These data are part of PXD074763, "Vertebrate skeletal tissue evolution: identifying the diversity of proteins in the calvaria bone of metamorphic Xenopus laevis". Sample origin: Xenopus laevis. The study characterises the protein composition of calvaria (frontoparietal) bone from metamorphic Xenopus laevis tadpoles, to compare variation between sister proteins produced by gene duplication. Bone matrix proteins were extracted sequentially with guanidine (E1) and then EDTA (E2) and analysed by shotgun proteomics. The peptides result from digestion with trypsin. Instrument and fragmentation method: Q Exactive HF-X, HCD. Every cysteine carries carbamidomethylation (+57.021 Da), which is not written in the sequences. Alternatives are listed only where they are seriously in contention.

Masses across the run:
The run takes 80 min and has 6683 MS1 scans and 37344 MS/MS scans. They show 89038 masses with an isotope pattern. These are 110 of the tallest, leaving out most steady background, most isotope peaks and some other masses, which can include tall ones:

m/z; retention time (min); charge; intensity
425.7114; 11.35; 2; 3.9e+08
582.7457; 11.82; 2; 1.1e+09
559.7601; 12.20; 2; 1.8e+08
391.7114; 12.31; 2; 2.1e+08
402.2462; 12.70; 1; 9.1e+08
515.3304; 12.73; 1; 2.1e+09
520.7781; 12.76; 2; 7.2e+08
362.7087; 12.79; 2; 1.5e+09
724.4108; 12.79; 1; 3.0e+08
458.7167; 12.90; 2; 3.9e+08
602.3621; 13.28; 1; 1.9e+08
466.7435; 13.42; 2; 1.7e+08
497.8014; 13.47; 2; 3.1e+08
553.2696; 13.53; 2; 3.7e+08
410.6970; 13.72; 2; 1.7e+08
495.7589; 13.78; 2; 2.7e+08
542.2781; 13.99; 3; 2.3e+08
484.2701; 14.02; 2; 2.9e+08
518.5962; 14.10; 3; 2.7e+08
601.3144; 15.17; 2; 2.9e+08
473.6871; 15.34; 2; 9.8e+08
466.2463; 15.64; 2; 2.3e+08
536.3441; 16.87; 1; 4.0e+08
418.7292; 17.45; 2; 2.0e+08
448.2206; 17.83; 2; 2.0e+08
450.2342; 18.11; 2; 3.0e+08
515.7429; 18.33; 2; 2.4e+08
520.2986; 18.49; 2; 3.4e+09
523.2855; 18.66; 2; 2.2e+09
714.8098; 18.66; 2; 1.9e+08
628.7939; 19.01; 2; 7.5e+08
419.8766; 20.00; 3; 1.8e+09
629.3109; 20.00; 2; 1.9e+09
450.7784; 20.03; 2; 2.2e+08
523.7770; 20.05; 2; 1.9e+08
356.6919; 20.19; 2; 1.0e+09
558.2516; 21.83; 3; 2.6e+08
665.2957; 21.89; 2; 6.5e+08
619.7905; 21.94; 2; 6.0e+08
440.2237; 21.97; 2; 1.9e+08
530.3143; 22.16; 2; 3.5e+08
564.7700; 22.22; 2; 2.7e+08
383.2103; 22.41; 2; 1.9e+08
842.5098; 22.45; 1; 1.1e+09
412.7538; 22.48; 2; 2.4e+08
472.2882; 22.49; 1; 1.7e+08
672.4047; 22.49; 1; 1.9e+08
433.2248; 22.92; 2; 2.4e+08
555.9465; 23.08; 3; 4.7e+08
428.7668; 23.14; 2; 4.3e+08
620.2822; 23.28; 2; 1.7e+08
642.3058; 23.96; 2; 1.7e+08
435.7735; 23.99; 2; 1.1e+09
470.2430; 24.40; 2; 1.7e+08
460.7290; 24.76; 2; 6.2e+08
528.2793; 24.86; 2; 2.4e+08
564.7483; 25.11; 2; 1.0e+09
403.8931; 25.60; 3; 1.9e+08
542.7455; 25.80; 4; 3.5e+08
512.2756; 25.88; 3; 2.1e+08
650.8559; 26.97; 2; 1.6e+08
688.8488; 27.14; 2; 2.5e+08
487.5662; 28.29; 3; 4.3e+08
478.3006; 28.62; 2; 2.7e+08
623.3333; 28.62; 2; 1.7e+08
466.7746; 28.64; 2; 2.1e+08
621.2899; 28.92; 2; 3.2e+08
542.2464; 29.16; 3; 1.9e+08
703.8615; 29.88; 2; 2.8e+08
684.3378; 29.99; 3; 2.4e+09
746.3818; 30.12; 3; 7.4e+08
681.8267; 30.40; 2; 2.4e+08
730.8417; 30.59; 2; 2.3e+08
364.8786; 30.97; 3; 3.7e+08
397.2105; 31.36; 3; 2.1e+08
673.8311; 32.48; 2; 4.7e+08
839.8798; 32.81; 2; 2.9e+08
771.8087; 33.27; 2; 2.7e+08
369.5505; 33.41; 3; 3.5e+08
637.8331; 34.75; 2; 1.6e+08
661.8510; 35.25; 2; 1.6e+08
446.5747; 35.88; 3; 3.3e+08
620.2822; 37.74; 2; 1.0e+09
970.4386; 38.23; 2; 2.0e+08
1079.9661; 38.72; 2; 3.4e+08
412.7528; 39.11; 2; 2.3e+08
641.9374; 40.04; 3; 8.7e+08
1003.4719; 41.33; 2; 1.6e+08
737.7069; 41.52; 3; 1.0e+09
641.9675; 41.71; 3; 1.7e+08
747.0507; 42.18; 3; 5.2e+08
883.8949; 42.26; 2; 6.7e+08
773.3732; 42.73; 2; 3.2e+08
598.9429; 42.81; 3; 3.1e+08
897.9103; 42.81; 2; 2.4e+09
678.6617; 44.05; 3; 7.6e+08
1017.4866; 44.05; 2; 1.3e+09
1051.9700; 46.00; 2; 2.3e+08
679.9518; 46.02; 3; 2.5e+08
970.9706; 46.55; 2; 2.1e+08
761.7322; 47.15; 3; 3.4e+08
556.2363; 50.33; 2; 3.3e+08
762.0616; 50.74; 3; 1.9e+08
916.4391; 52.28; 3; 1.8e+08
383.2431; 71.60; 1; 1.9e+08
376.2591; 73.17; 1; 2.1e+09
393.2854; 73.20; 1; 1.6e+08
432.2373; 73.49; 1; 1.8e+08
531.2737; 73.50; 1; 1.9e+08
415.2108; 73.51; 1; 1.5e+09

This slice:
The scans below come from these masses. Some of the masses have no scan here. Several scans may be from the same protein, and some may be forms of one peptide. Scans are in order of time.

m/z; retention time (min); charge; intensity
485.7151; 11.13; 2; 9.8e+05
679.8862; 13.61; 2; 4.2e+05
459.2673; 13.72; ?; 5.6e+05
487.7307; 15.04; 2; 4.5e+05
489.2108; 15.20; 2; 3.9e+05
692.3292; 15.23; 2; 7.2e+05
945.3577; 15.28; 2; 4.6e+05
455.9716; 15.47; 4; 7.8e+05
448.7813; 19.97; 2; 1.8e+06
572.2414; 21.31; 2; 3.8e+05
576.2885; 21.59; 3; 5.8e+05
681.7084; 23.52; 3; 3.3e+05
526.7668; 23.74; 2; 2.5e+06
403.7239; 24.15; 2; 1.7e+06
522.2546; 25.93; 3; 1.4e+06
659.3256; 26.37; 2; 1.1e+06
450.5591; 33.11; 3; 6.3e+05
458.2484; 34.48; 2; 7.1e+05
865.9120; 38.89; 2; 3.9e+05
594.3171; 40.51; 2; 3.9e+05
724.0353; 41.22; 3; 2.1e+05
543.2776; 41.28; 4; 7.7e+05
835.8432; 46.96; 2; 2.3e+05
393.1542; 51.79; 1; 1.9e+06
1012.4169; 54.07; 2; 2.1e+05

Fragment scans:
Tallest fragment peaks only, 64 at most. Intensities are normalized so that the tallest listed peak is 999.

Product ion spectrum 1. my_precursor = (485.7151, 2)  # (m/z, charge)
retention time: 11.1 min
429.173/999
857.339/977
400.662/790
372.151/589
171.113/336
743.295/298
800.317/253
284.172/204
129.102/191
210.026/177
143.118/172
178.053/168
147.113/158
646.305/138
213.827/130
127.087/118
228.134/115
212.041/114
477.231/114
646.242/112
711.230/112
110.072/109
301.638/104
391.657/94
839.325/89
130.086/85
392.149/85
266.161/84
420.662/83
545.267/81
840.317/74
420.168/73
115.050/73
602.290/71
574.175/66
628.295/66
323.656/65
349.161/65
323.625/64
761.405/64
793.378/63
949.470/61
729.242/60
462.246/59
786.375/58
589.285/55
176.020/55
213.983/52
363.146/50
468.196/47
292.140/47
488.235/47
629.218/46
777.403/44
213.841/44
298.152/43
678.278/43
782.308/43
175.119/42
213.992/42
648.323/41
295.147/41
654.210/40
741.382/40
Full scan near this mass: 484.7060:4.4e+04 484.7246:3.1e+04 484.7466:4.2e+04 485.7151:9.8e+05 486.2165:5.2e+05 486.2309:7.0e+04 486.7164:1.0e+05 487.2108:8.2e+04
Suggested sequence: none found

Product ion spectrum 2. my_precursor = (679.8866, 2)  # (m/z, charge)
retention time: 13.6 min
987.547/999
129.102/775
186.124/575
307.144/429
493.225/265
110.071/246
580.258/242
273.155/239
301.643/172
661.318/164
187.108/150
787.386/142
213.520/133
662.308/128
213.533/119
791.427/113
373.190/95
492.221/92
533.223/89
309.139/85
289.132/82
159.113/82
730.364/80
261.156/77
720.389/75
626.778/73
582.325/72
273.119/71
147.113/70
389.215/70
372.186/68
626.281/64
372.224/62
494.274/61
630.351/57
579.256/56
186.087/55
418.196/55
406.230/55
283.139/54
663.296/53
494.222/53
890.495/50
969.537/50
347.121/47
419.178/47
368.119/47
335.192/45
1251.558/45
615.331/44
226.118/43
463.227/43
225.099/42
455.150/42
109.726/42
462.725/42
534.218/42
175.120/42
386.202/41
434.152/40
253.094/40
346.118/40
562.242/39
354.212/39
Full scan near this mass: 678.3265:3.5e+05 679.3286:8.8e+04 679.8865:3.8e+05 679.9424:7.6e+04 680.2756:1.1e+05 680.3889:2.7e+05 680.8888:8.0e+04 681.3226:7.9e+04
Suggested sequence: VSGKPVASQVASTK
ID confidence: 0.99
Protein: Cochlin (coch.L, A0A1L8FAX6)
Labelled peaks: [(129.102, "y1-H2O"), (147.113, "y1"), (159.113, "a2"), (187.108, "b2"), (226.118, "b3-H2O"), (273.155, "int SGK"), (335.192, "y3"), (354.212, "b4-H2O"), (372.224, "b4"), (386.202, "int VASQ"), (406.230, "y4"), (494.274, "y10++"), (582.325, "int PVASQV"), (630.351, "y13++"), (720.389, "y7"), (791.427, "y8"), (890.495, "y9"), (969.537, "y10-H2O"), (987.547, "y10")]

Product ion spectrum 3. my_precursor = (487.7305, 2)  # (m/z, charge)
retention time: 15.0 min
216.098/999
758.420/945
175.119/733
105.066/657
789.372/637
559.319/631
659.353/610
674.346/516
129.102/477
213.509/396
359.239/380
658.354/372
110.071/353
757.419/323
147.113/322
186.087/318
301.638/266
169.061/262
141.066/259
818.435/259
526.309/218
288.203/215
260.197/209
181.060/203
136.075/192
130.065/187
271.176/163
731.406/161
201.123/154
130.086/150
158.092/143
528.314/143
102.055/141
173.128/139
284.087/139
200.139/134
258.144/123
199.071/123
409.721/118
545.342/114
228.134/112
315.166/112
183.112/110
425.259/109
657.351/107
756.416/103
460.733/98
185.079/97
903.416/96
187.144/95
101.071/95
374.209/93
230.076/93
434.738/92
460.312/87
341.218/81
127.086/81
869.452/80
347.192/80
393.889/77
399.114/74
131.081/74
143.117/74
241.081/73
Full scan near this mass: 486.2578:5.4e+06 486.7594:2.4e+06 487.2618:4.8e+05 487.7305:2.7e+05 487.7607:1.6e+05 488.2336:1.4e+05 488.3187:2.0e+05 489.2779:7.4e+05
Suggested sequence: ANDDAEALR
ID confidence: 0.99
Protein: Annexin (LOC398472, Q7ZY99)
Labelled peaks: [(102.055, "imm(E)"), (158.092, "a2"), (169.061, "b2-NH3"), (175.119, "y1"), (186.087, "b2"), (271.176, "y2-NH3"), (284.087, "b3-NH3"), (288.203, "y2"), (359.239, "y3"), (399.114, "b4-NH3"), (559.319, "y5"), (674.346, "y6"), (789.372, "y7"), (903.416, "y8")]

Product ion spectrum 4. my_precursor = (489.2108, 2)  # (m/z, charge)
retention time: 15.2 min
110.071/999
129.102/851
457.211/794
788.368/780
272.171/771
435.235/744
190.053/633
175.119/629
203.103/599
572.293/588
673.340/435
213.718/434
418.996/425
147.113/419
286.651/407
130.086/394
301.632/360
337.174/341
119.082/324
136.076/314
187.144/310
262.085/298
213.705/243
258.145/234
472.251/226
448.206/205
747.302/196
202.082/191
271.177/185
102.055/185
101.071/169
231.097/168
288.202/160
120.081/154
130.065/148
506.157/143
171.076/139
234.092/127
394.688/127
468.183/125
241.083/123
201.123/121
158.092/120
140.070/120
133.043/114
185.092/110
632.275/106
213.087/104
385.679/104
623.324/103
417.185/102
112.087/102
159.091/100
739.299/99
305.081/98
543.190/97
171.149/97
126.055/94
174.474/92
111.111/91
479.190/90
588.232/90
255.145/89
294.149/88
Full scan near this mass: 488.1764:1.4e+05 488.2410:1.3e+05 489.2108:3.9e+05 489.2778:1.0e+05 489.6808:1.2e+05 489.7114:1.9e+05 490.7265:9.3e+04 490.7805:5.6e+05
Suggested sequence: [Acetyl]-M[Oxidation]DTHYPR
ID confidence: 0.99
Protein: Interferon-induced transmembrane protein 5-like (LOC121393168, A0A8J1KHH6)
Labelled peaks: [(110.071, "imm(H)"), (112.087, "imm(R-NH3)"), (136.076, "imm(Y)"), (158.092, "y1-NH3"), (175.119, "y1"), (190.053, "b1"), (241.083, "b2-CH4SO"), (255.145, "y2-NH3"), (272.171, "y2"), (286.651, "y4++"), (305.081, "b2"), (337.174, "y5++"), (385.679, "y6-H2O++"), (394.688, "y6++"), (435.235, "y3"), (457.211, "p-CH4SO++"), (479.190, "b4-CH4SO"), (543.190, "b4"), (572.293, "y4"), (673.340, "y5"), (739.299, "b6-CH4SO"), (788.368, "y6")]

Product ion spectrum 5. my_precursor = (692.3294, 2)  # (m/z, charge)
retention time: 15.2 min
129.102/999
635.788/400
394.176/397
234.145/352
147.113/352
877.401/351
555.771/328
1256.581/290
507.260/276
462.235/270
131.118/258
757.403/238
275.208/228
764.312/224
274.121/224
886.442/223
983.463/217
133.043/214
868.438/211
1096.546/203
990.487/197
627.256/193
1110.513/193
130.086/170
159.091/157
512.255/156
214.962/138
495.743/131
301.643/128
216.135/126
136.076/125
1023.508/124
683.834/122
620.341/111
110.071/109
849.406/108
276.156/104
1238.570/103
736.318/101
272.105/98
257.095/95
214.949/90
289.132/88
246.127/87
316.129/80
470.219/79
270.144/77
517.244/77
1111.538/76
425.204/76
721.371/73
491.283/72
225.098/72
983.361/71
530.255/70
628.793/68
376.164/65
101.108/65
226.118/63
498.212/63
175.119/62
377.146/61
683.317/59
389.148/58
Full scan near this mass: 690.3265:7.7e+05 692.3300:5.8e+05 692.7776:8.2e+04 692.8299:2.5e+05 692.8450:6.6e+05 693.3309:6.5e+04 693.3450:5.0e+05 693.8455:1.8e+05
Suggested sequence: LCSHEHLLCSK
ID confidence: 0.99
Protein: Cochlin (coch.L, A0A1L8FAX6)
Labelled peaks: [(101.108, "imm(K)"), (110.071, "imm(H)"), (129.102, "y1-H2O"), (130.086, "y1-NH3"), (133.043, "imm(C(cam))"), (147.113, "y1"), (216.135, "y2-H2O"), (225.098, "int SH"), (234.145, "y2"), (246.127, "a2"), (274.121, "b2"), (376.164, "y3-H2O"), (377.146, "y3-NH3"), (394.176, "y3"), (470.219, "a4"), (495.743, "b8++"), (498.212, "b4"), (507.260, "y4"), (512.255, "y8++"), (555.771, "y9++"), (620.341, "y5"), (627.256, "b5"), (635.788, "y10++"), (683.317, "p-H2O++"), (736.318, "a6"), (757.403, "y6"), (764.312, "b6"), (849.406, "a7"), (868.438, "y7-H2O"), (877.401, "b7"), (886.442, "y7"), (990.487, "b8"), (1023.508, "y8")]

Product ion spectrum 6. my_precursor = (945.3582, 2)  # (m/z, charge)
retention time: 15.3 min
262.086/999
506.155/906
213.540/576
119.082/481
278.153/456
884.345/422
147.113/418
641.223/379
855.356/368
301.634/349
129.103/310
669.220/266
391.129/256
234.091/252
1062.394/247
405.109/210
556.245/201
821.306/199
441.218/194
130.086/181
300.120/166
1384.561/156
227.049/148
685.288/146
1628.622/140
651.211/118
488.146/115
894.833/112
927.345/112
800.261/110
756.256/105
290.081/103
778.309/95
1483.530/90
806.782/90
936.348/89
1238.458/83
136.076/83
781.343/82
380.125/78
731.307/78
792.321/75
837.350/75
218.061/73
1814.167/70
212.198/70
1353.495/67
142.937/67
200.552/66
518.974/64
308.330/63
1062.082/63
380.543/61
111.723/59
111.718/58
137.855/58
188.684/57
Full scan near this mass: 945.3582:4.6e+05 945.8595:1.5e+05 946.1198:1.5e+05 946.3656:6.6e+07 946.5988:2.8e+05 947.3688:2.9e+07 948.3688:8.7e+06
Suggested sequence: no confident match

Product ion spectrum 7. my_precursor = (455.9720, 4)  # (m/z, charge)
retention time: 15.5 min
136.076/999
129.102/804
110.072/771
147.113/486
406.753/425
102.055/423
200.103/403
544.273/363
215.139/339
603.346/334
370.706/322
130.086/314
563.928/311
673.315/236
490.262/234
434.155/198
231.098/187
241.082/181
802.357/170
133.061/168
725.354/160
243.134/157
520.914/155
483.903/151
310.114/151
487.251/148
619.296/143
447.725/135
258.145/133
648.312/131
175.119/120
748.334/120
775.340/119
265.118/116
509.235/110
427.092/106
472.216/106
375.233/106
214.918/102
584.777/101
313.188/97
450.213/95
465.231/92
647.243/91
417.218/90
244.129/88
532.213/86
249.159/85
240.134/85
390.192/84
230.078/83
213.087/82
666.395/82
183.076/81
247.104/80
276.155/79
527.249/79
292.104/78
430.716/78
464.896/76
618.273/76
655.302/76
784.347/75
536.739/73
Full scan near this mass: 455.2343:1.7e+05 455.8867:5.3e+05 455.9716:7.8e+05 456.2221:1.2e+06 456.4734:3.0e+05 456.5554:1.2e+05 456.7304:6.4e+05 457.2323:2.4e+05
Suggested sequence: LEEGPHDKLEEGPQDK
ID confidence: 0.75
Labelled peaks: [(102.055, "imm(E)"), (110.072, "imm(H)"), (129.102, "y1-H2O"), (130.086, "y1-NH3"), (147.113, "y1"), (215.139, "a2"), (243.134, "b2"), (244.129, "y4++"), (464.896, "y12+++"), (465.231, "y12+++ isotope"), (483.903, "y13+++"), (487.251, "y4"), (527.249, "y5-NH3"), (544.273, "y5"), (648.312, "y11++"), (655.302, "y6-H2O"), (673.315, "y6"), (725.354, "y13++"), (784.347, "y7-H2O"), (802.357, "y7")]

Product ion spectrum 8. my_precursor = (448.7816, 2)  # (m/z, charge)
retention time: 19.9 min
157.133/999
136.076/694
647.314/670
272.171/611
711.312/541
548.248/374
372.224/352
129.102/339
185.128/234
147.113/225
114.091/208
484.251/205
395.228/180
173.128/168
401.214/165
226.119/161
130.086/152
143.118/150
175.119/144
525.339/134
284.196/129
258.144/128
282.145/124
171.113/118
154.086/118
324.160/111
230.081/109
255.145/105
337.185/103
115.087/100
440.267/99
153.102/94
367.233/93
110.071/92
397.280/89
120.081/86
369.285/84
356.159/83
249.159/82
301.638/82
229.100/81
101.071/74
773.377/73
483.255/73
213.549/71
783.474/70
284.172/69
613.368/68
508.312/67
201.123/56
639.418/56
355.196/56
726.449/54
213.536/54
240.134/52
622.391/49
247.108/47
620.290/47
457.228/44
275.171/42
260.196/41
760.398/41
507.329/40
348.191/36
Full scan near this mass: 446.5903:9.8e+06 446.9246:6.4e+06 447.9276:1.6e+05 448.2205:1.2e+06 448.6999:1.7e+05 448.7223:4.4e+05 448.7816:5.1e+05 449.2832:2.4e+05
Suggested sequence: GILQLPQK
ID confidence: 0.98
Protein: Uncharacterized protein LOC108695244 (LOC108695244, A0A8J1KLS1)
Labelled peaks: [(101.071, "imm(Q)"), (129.102, "y1-H2O"), (130.086, "y1-NH3"), (143.118, "a2"), (147.113, "y1"), (153.102, "b2-H2O"), (171.113, "b2"), (258.144, "y2-NH3"), (275.171, "y2"), (284.196, "b3"), (355.196, "y3-NH3"), (372.224, "y3"), (395.228, "b4-NH3"), (440.267, "p-NH3++"), (507.329, "b5-H2O"), (508.312, "b5-NH3"), (525.339, "b5"), (613.368, "y5"), (622.391, "b6"), (726.449, "y6")]

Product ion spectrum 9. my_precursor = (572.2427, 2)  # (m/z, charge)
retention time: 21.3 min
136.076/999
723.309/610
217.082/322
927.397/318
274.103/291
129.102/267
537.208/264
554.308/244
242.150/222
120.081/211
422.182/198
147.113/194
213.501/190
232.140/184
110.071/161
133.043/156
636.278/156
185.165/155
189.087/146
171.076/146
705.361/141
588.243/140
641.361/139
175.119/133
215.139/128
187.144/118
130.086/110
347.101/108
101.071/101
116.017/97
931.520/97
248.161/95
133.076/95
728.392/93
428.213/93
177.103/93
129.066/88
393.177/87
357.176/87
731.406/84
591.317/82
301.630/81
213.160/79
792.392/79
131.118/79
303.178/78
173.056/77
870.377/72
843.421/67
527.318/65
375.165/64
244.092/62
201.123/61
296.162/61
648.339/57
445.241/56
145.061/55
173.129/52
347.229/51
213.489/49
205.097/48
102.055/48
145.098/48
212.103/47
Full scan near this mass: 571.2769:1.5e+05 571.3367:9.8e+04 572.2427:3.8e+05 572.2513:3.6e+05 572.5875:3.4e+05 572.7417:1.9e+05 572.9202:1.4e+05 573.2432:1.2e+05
Suggested sequence: TDGFSVDSCR
ID confidence: 0.99
Protein: EF-hand domain-containing protein (capns2.S, A0A974H526)
Labelled peaks: [(120.081, "imm(F)"), (133.043, "imm(C(cam))"), (175.119, "y1"), (189.087, "a2"), (217.082, "b2"), (274.103, "b3"), (422.182, "y3"), (537.208, "y4"), (636.278, "y5"), (723.309, "y6"), (870.377, "y7"), (927.397, "y8")]

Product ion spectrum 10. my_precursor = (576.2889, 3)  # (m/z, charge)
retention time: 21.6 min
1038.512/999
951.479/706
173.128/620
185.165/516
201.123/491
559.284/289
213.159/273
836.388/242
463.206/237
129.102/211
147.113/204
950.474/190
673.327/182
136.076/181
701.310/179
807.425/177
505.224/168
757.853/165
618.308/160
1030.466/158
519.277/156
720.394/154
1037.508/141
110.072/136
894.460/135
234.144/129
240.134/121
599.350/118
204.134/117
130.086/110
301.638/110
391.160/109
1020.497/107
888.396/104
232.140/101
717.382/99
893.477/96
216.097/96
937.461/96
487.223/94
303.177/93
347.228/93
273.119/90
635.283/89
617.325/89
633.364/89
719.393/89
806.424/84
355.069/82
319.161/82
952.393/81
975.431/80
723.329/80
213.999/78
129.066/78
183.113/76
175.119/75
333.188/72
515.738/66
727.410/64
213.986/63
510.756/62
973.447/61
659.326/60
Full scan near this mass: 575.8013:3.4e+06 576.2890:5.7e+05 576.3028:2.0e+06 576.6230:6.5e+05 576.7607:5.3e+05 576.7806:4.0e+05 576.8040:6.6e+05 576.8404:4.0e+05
Suggested sequence: VLINEQGHYNPETGR
ID confidence: 0.99
Protein: C1q domain-containing protein (XELAEV_18035389mg, A0A974HC21)
Labelled peaks: [(110.072, "imm(H)"), (136.076, "imm(Y)"), (175.119, "y1"), (185.165, "a2"), (213.159, "b2"), (232.140, "y2"), (333.188, "y3"), (487.223, "y8++"), (515.738, "y9++"), (559.284, "y5"), (635.283, "y11-H2O++"), (673.327, "y6"), (701.310, "y12++"), (757.853, "y13++"), (836.388, "y7"), (973.447, "y8"), (1030.466, "y9"), (1037.508, "b9-NH3")]
Further peaks fit a co-eluting peptide: ISGSSSLGDISK [z=2] - y1 147.113, b2 201.123, y2 234.144, y3 347.228, y5 519.277, y7 719.393, y8 806.424, y10 950.474

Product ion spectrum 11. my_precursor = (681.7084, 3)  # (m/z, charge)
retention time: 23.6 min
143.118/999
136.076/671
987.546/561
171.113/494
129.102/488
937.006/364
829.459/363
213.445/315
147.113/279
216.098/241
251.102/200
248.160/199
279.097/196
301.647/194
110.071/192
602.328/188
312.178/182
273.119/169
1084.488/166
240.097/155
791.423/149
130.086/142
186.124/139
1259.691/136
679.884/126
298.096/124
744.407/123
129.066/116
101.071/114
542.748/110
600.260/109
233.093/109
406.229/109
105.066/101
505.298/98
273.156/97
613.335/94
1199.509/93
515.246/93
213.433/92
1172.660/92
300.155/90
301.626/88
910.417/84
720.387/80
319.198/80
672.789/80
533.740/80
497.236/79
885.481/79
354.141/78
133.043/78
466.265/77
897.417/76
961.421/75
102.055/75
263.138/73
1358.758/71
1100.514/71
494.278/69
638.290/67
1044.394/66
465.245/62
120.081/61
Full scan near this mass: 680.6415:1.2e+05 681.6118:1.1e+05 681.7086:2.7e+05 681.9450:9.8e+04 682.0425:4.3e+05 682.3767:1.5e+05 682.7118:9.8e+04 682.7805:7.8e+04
Against scan 2, this peptide measures about 684.34 Da heavier. Recurring here: scan 2's y1, y4, y7, y8, y10 and y10++.
Suggested sequence: AVSQGLEVSGKPVASQVASTK
ID confidence: 0.99
Protein: Cochlin (coch.L, A0A1L8FAX6)
Labelled peaks: [(101.071, "imm(Q)"), (102.055, "imm(E)"), (129.102, "y1-H2O"), (130.086, "y1-NH3"), (143.118, "a2"), (147.113, "y1"), (171.113, "b2"), (186.124, "int GK"), (216.098, "int SQ"), (248.160, "y2"), (273.119, "int SQG"), (273.156, "int SGK"), (300.155, "int GLE"), (406.229, "y4"), (494.278, "y10++"), (505.298, "y5"), (679.884, "y14++"), (720.387, "y7"), (744.407, "y15++"), (791.423, "y8"), (829.459, "y17++"), (937.006, "y19++"), (987.546, "y10"), (1172.660, "y12"), (1259.691, "y13"), (1358.758, "y14")]

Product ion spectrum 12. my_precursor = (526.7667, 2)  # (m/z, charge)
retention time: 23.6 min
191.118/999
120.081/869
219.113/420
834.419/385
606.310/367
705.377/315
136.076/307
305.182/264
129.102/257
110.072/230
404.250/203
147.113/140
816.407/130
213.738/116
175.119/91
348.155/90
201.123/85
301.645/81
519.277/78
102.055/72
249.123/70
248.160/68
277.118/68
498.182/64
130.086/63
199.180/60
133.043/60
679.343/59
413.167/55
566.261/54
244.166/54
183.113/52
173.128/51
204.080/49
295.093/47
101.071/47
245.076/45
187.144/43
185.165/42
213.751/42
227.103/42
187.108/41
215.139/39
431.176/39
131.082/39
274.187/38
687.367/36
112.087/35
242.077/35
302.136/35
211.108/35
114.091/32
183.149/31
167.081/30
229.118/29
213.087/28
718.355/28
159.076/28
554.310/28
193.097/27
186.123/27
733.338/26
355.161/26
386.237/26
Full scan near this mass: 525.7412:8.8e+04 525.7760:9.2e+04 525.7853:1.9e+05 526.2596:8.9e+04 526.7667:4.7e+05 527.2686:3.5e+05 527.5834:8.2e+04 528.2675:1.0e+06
Suggested sequence: AFEVSDVGTK
ID confidence: 0.99
Protein: Cochlin (coch.L, A0A1L8FAX6)
Labelled peaks: [(102.055, "imm(E)"), (120.081, "imm(F)"), (129.102, "y1-H2O"), (130.086, "y1-NH3"), (131.082, "int GT-CO"), (147.113, "y1"), (159.076, "int GT"), (187.108, "int VS"), (191.118, "a2"), (201.123, "int EV-CO"), (211.108, "int EV-H2O"), (219.113, "b2"), (229.118, "int EV"), (248.160, "y2"), (249.123, "int FE-CO"), (277.118, "int FE"), (302.136, "int VSD"), (305.182, "y3"), (348.155, "b3"), (386.237, "y4-H2O"), (404.250, "y4"), (431.176, "int EVSD"), (519.277, "y5"), (606.310, "y6"), (687.367, "y7-H2O"), (705.377, "y7"), (816.407, "y8-H2O"), (834.419, "y8")]

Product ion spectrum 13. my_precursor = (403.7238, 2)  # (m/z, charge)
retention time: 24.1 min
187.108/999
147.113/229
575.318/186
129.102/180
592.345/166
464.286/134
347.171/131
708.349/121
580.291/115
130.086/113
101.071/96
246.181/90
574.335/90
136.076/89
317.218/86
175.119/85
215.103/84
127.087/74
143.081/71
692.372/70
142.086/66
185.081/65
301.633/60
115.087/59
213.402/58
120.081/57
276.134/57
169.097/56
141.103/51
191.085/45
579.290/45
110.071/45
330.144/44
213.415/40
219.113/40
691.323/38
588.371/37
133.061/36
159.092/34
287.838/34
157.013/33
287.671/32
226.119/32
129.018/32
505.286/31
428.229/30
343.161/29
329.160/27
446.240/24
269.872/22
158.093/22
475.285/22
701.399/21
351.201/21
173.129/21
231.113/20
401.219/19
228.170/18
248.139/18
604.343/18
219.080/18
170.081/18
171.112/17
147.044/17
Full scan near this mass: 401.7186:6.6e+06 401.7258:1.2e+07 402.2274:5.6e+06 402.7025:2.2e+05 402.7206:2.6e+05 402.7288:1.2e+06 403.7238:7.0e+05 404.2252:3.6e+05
Suggested sequence: DVQFAVK
ID confidence: 0.85
Protein: Cochlin (coch.L, A0A1L8FAX6)
Labelled peaks: [(101.071, "imm(Q)"), (120.081, "imm(F)"), (129.102, "y1-H2O"), (130.086, "y1-NH3"), (147.113, "y1"), (171.112, "int AV"), (187.108, "a2"), (215.103, "b2"), (219.113, "int FA"), (228.170, "y2-H2O"), (246.181, "y2"), (248.139, "int QF-CO"), (276.134, "int QF"), (317.218, "y3"), (343.161, "b3"), (347.171, "int QFA"), (446.240, "int VQFA"), (464.286, "y4"), (575.318, "y5-NH3"), (592.345, "y5")]

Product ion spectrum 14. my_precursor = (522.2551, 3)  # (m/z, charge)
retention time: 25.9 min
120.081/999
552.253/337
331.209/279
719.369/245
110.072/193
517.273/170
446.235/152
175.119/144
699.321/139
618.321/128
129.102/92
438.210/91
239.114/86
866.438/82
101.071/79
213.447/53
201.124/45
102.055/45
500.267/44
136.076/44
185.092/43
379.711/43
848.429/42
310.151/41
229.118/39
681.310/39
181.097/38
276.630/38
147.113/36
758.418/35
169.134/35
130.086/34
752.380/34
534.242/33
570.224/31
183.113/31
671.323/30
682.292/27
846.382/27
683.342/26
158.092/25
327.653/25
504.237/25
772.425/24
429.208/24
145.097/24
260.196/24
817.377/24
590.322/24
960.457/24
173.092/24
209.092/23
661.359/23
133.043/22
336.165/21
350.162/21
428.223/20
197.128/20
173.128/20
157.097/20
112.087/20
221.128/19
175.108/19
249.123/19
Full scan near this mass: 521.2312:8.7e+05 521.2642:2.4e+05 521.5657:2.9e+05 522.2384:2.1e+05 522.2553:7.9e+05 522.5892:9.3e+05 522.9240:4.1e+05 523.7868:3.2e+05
Suggested sequence: HTAQNFFTTAN[Deamidated]GVR
ID confidence: 0.99
Protein: Cochlin (coch.L, A0A1L8FAX6)
Labelled peaks: [(101.071, "imm(Q)"), (110.072, "imm(H)"), (112.087, "imm(R-NH3)"), (120.081, "imm(F)"), (129.102, "int GV-CO"), (145.097, "int TA-CO"), (157.097, "int GV"), (158.092, "y1-NH3"), (173.092, "int TA"), (175.119, "y1"), (221.128, "int FT-CO"), (239.114, "b2"), (249.123, "int FT"), (276.630, "b5++"), (310.151, "b3"), (331.209, "y3"), (350.162, "b6++"), (428.223, "y4-H2O"), (429.208, "y4-NH3"), (438.210, "b4"), (446.235, "y4"), (517.273, "y5"), (534.242, "b5-H2O"), (552.253, "b5"), (618.321, "y6"), (671.323, "a6"), (681.310, "b6-H2O"), (682.292, "b6-NH3"), (699.321, "b6"), (719.369, "y7"), (846.382, "b7"), (848.429, "y8-H2O"), (866.438, "y8")]

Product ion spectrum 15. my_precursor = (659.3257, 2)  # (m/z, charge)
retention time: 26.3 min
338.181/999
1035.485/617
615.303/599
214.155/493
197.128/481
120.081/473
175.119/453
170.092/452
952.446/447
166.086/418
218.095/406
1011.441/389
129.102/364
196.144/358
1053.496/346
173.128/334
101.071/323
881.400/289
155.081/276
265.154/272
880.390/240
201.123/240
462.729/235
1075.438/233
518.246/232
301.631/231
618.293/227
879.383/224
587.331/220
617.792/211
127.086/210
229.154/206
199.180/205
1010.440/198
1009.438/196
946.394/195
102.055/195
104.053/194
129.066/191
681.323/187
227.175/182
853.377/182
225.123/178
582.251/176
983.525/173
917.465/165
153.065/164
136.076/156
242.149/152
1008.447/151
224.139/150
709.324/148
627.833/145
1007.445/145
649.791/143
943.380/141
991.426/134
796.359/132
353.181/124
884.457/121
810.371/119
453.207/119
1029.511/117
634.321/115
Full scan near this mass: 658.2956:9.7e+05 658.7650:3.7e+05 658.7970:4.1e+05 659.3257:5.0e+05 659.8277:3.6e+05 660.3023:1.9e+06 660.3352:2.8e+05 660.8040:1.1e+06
Suggested sequence: GPASSAHTSGVTVF
ID confidence: 0.99
Protein: Cochlin (coch.L, A0A1L8FAX6)
Labelled peaks: [(120.081, "imm(F)"), (127.086, "a2"), (155.081, "b2"), (166.086, "y1"), (265.154, "y2"), (453.207, "b6-H2O"), (518.246, "b12-H2O++"), (709.324, "b8"), (796.359, "b9"), (853.377, "b10"), (952.446, "b11"), (1035.485, "b12-H2O"), (1053.496, "b12")]

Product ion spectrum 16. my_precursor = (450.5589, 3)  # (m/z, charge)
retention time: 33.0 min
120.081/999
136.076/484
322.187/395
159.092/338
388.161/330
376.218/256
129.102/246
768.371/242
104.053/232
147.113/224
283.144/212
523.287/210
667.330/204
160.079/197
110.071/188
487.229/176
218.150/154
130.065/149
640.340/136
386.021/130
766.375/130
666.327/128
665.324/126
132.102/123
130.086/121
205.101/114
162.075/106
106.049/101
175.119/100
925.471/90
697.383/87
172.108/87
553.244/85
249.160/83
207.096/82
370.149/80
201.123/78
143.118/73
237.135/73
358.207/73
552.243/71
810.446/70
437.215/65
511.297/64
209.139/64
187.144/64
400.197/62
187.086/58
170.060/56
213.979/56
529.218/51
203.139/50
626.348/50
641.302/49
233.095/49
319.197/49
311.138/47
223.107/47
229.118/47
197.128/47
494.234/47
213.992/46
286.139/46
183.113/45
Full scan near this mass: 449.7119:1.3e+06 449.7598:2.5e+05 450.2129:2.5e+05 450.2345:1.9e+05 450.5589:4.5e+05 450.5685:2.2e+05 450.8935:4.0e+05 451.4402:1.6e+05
Suggested sequence: SYHVPGWFGTAK
ID confidence: 0.99
Protein: Cochlin (coch.L, A0A1L8FAX6)
Labelled peaks: [(110.071, "imm(H)"), (120.081, "imm(F)"), (129.102, "y1-H2O"), (130.086, "y1-NH3"), (136.076, "imm(Y)"), (147.113, "y1"), (159.092, "imm(W)"), (197.128, "int VP"), (201.123, "y2-NH3"), (209.139, "int HV-CO"), (218.150, "y2"), (223.107, "a2"), (233.095, "b2-H2O"), (237.135, "int HV"), (319.197, "y3"), (358.207, "y4-H2O"), (370.149, "b3-H2O"), (376.218, "y4"), (388.161, "b3"), (400.197, "int YHV"), (487.229, "b4"), (523.287, "y5"), (641.302, "b6")]

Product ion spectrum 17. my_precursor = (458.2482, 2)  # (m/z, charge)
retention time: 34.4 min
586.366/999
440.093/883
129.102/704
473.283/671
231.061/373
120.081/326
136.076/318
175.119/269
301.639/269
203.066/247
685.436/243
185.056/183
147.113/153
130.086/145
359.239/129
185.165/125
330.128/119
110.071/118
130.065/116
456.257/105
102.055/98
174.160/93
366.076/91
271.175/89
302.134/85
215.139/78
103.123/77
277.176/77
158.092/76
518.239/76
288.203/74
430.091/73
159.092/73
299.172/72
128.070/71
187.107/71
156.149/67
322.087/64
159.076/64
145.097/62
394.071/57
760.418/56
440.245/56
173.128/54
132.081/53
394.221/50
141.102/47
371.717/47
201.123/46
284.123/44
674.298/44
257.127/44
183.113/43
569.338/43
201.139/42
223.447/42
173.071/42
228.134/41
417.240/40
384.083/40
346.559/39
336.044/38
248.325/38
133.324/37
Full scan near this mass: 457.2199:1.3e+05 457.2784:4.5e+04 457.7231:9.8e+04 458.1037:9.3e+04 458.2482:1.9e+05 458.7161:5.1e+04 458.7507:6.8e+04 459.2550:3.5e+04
Suggested sequence: DDVLNALR
ID confidence: 0.99
Protein: Cochlin (coch.L, A0A1L8FAX6)
Labelled peaks: [(158.092, "y1-NH3"), (175.119, "y1"), (203.066, "a2"), (231.061, "b2"), (271.175, "y2-NH3"), (288.203, "y2"), (299.172, "int LNA"), (302.134, "a3"), (330.128, "b3"), (359.239, "y3"), (456.257, "y4-NH3"), (473.283, "y4"), (569.338, "y5-NH3"), (586.366, "y5"), (685.436, "y6")]

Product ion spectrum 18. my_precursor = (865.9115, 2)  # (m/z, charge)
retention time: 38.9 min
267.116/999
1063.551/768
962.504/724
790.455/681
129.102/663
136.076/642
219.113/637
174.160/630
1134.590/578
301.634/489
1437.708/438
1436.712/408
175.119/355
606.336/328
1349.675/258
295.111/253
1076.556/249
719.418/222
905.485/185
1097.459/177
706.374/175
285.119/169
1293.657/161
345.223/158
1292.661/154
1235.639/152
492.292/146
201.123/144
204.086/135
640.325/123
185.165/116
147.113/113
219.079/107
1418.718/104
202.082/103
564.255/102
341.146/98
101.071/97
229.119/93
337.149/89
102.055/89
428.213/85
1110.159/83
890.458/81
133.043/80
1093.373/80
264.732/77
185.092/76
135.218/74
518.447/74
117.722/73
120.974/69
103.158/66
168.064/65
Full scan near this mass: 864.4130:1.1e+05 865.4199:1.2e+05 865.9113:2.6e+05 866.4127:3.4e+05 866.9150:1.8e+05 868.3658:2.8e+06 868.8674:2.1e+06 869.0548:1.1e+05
Suggested sequence: YMSGGTATGDAINFAVR
ID confidence: 0.99
Protein: Cochlin (coch.L, A0A1L8FAX6)
Labelled peaks: [(136.076, "imm(Y)"), (175.119, "y1"), (202.082, "int SGG"), (219.079, "int MS"), (219.113, "int FA"), (267.116, "a2"), (295.111, "b2"), (345.223, "y3"), (492.292, "y4"), (606.336, "y5"), (719.418, "y6"), (790.455, "y7"), (905.485, "y8"), (962.504, "y9"), (1063.551, "y10"), (1134.590, "y11"), (1235.639, "y12"), (1292.661, "y13"), (1293.657, "y13 isotope"), (1349.675, "y14"), (1436.712, "y15"), (1437.708, "y15 isotope")]

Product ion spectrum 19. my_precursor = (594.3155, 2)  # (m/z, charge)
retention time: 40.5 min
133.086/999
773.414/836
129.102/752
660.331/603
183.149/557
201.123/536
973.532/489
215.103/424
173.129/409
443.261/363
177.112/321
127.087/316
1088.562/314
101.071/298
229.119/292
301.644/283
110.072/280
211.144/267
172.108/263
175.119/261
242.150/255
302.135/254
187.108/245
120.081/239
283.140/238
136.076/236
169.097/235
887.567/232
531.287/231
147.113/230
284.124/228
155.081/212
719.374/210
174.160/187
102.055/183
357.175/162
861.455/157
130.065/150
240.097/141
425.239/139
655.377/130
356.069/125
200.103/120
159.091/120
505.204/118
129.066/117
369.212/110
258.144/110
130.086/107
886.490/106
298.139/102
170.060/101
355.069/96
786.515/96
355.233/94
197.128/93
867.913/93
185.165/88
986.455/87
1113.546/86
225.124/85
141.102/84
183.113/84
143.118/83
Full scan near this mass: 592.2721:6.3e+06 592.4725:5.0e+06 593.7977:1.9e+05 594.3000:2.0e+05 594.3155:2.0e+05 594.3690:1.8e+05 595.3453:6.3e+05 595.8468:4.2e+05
Suggested sequence: VDSLLENLER
ID confidence: 0.99
Protein: Heterogeneous nuclear ribonucleoprotein C (hnrnpc, P19600)
Labelled peaks: [(102.055, "imm(E)"), (175.119, "y1"), (187.108, "a2"), (215.103, "b2"), (284.124, "b3-H2O"), (302.135, "b3"), (531.287, "y4"), (660.331, "y5"), (773.414, "y6"), (886.490, "y7"), (973.532, "y8"), (1088.562, "y9")]
Further peaks fit a co-eluting peptide: VEQAPIVDIM[Oxidation]FHDFRDPAQK [z=4] - y1 147.113, b2 229.119, b3 357.175, y4 443.261, y7 861.455, y9 1113.546

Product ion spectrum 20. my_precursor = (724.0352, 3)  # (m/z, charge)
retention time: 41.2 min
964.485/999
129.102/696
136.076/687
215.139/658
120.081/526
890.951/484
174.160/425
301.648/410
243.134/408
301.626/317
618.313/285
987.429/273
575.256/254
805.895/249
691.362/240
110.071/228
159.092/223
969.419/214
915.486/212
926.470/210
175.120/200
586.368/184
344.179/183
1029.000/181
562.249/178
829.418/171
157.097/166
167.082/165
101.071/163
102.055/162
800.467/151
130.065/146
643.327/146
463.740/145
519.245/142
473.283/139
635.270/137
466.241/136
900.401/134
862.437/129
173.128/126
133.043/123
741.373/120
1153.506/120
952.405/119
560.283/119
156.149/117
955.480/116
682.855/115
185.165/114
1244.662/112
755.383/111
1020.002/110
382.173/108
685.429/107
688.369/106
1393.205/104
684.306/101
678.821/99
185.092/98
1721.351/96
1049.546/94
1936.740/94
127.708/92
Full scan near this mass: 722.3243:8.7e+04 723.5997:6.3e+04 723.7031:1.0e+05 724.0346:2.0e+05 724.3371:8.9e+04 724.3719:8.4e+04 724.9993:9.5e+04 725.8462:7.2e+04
Compared with scan 17, this peptide measures about 1254.60 Da heavier. Recurring here: scan 17's y1, y4, y5 and y6.
Suggested sequence: LEFGLNDHSNKDDVLNALR
ID confidence: 0.99
Protein: Cochlin (coch.L, A0A1L8FAX6)
Labelled peaks: [(102.055, "imm(E)"), (110.071, "imm(H)"), (120.081, "imm(F)"), (175.120, "y1"), (215.139, "a2"), (243.134, "b2"), (473.283, "y4"), (586.368, "y5"), (643.327, "y17+++"), (682.855, "y12-NH3++"), (685.429, "y6"), (691.362, "y12++"), (800.467, "y7"), (805.895, "y14++"), (862.437, "y15++"), (890.951, "y16++"), (915.486, "y8"), (955.480, "y17-H2O++"), (964.485, "y17++"), (1020.002, "y18-H2O++"), (1029.000, "y18++"), (1244.662, "y11")]

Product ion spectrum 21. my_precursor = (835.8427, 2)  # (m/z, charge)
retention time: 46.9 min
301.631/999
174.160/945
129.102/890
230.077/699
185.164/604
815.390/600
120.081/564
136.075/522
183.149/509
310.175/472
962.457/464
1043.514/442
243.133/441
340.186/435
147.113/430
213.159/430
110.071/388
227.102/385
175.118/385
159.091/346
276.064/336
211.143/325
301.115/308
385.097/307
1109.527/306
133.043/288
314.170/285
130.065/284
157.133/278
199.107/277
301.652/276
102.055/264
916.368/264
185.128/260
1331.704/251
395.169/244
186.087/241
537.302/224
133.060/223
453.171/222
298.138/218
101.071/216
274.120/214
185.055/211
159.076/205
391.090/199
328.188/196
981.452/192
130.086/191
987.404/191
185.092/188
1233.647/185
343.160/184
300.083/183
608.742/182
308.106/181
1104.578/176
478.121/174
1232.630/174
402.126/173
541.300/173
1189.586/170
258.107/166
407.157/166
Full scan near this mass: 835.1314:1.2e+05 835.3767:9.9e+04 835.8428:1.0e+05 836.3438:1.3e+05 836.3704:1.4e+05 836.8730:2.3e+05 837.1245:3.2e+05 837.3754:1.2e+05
Suggested sequence: DNGDCFFYDQVYK
ID confidence: 0.99
Protein: Uncharacterized protein (XELAEV_18036111mg, A0A974CGZ8)
Labelled peaks: [(101.071, "imm(Q)"), (120.081, "imm(F)"), (129.102, "y1-H2O"), (130.086, "y1-NH3"), (133.043, "imm(C(cam))"), (136.075, "imm(Y)"), (147.113, "y1"), (230.077, "b2"), (310.175, "y2"), (343.160, "int DQV"), (385.097, "b4-NH3"), (402.126, "b4"), (407.157, "int YDQ"), (537.302, "y4"), (815.390, "y6"), (962.457, "y7"), (1109.527, "y8")]

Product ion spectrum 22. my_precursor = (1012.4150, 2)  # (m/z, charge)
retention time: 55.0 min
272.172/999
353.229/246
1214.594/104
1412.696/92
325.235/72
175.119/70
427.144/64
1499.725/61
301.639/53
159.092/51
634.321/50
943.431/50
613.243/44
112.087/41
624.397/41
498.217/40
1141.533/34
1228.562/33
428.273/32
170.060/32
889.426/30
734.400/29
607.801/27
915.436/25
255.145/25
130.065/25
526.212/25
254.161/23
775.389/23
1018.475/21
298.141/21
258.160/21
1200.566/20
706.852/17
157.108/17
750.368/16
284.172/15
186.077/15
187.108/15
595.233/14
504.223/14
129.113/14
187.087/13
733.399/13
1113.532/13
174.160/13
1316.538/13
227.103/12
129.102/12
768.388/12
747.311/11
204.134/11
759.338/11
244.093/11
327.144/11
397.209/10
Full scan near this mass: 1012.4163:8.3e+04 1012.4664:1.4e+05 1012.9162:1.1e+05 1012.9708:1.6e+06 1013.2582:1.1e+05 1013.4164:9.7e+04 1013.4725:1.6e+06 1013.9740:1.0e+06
Suggested sequence: no reliable match

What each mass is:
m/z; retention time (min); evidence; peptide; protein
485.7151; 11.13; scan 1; unknown; -
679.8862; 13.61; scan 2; VSGKPVASQVASTK; coch.L
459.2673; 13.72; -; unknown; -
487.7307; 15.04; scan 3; ANDDAEALR; Annexin (Q7ZY99)
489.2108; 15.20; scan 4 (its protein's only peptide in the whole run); [Acetyl]-M[Oxidation]DTHYPR; Interferon-induced transmembrane protein 5-like (A0A8J1KHH6) (rests on one peptide)
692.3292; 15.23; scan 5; LCSHEHLLCSK; coch.L
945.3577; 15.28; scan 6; unknown; -
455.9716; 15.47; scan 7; LEEGPHDKLEEGPQDK (uncertain); -
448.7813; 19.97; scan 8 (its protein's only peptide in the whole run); GILQLPQK; Uncharacterized protein LOC108695244 (A0A8J1KLS1) (rests on one peptide)
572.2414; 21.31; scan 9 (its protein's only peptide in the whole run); TDGFSVDSCR; capns2.S (rests on one peptide)
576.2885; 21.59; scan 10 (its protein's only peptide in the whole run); VLINEQGHYNPETGR; C1q domain-containing protein (A0A974HC21) (rests on one peptide)
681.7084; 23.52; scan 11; AVSQGLEVSGKPVASQVASTK; coch.L
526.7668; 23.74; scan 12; AFEVSDVGTK; coch.L
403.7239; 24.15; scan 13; DVQFAVK; coch.L
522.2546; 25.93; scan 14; HTAQNFFTTAN[Deamidated]GVR; coch.L
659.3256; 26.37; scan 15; GPASSAHTSGVTVF; coch.L
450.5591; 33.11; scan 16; SYHVPGWFGTAK; coch.L
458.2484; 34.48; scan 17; DDVLNALR; coch.L
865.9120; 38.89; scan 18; YMSGGTATGDAINFAVR; coch.L
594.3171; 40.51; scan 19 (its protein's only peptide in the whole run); VDSLLENLER; hnrnpc (rests on one peptide)
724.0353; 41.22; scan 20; LEFGLNDHSNKDDVLNALR; coch.L
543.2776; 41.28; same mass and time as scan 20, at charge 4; LEFGLNDHSNKDDVLNALR; coch.L
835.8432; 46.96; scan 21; DNGDCFFYDQVYK; Uncharacterized protein (A0A974CGZ8)
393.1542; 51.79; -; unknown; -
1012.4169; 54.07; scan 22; unknown; -

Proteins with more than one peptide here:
- Scans 2, 5, 11, 12, 13, 14, 15, 16, 17, 18 and 20: 11 peptides of Cochlin (coch.L, A0A1L8FAX6). These scans cover residues 125-145, 225-231, 248-261, 328-339, 348-358, 394-403, 415-433, 437-453 and 482-495 of its 548 residues.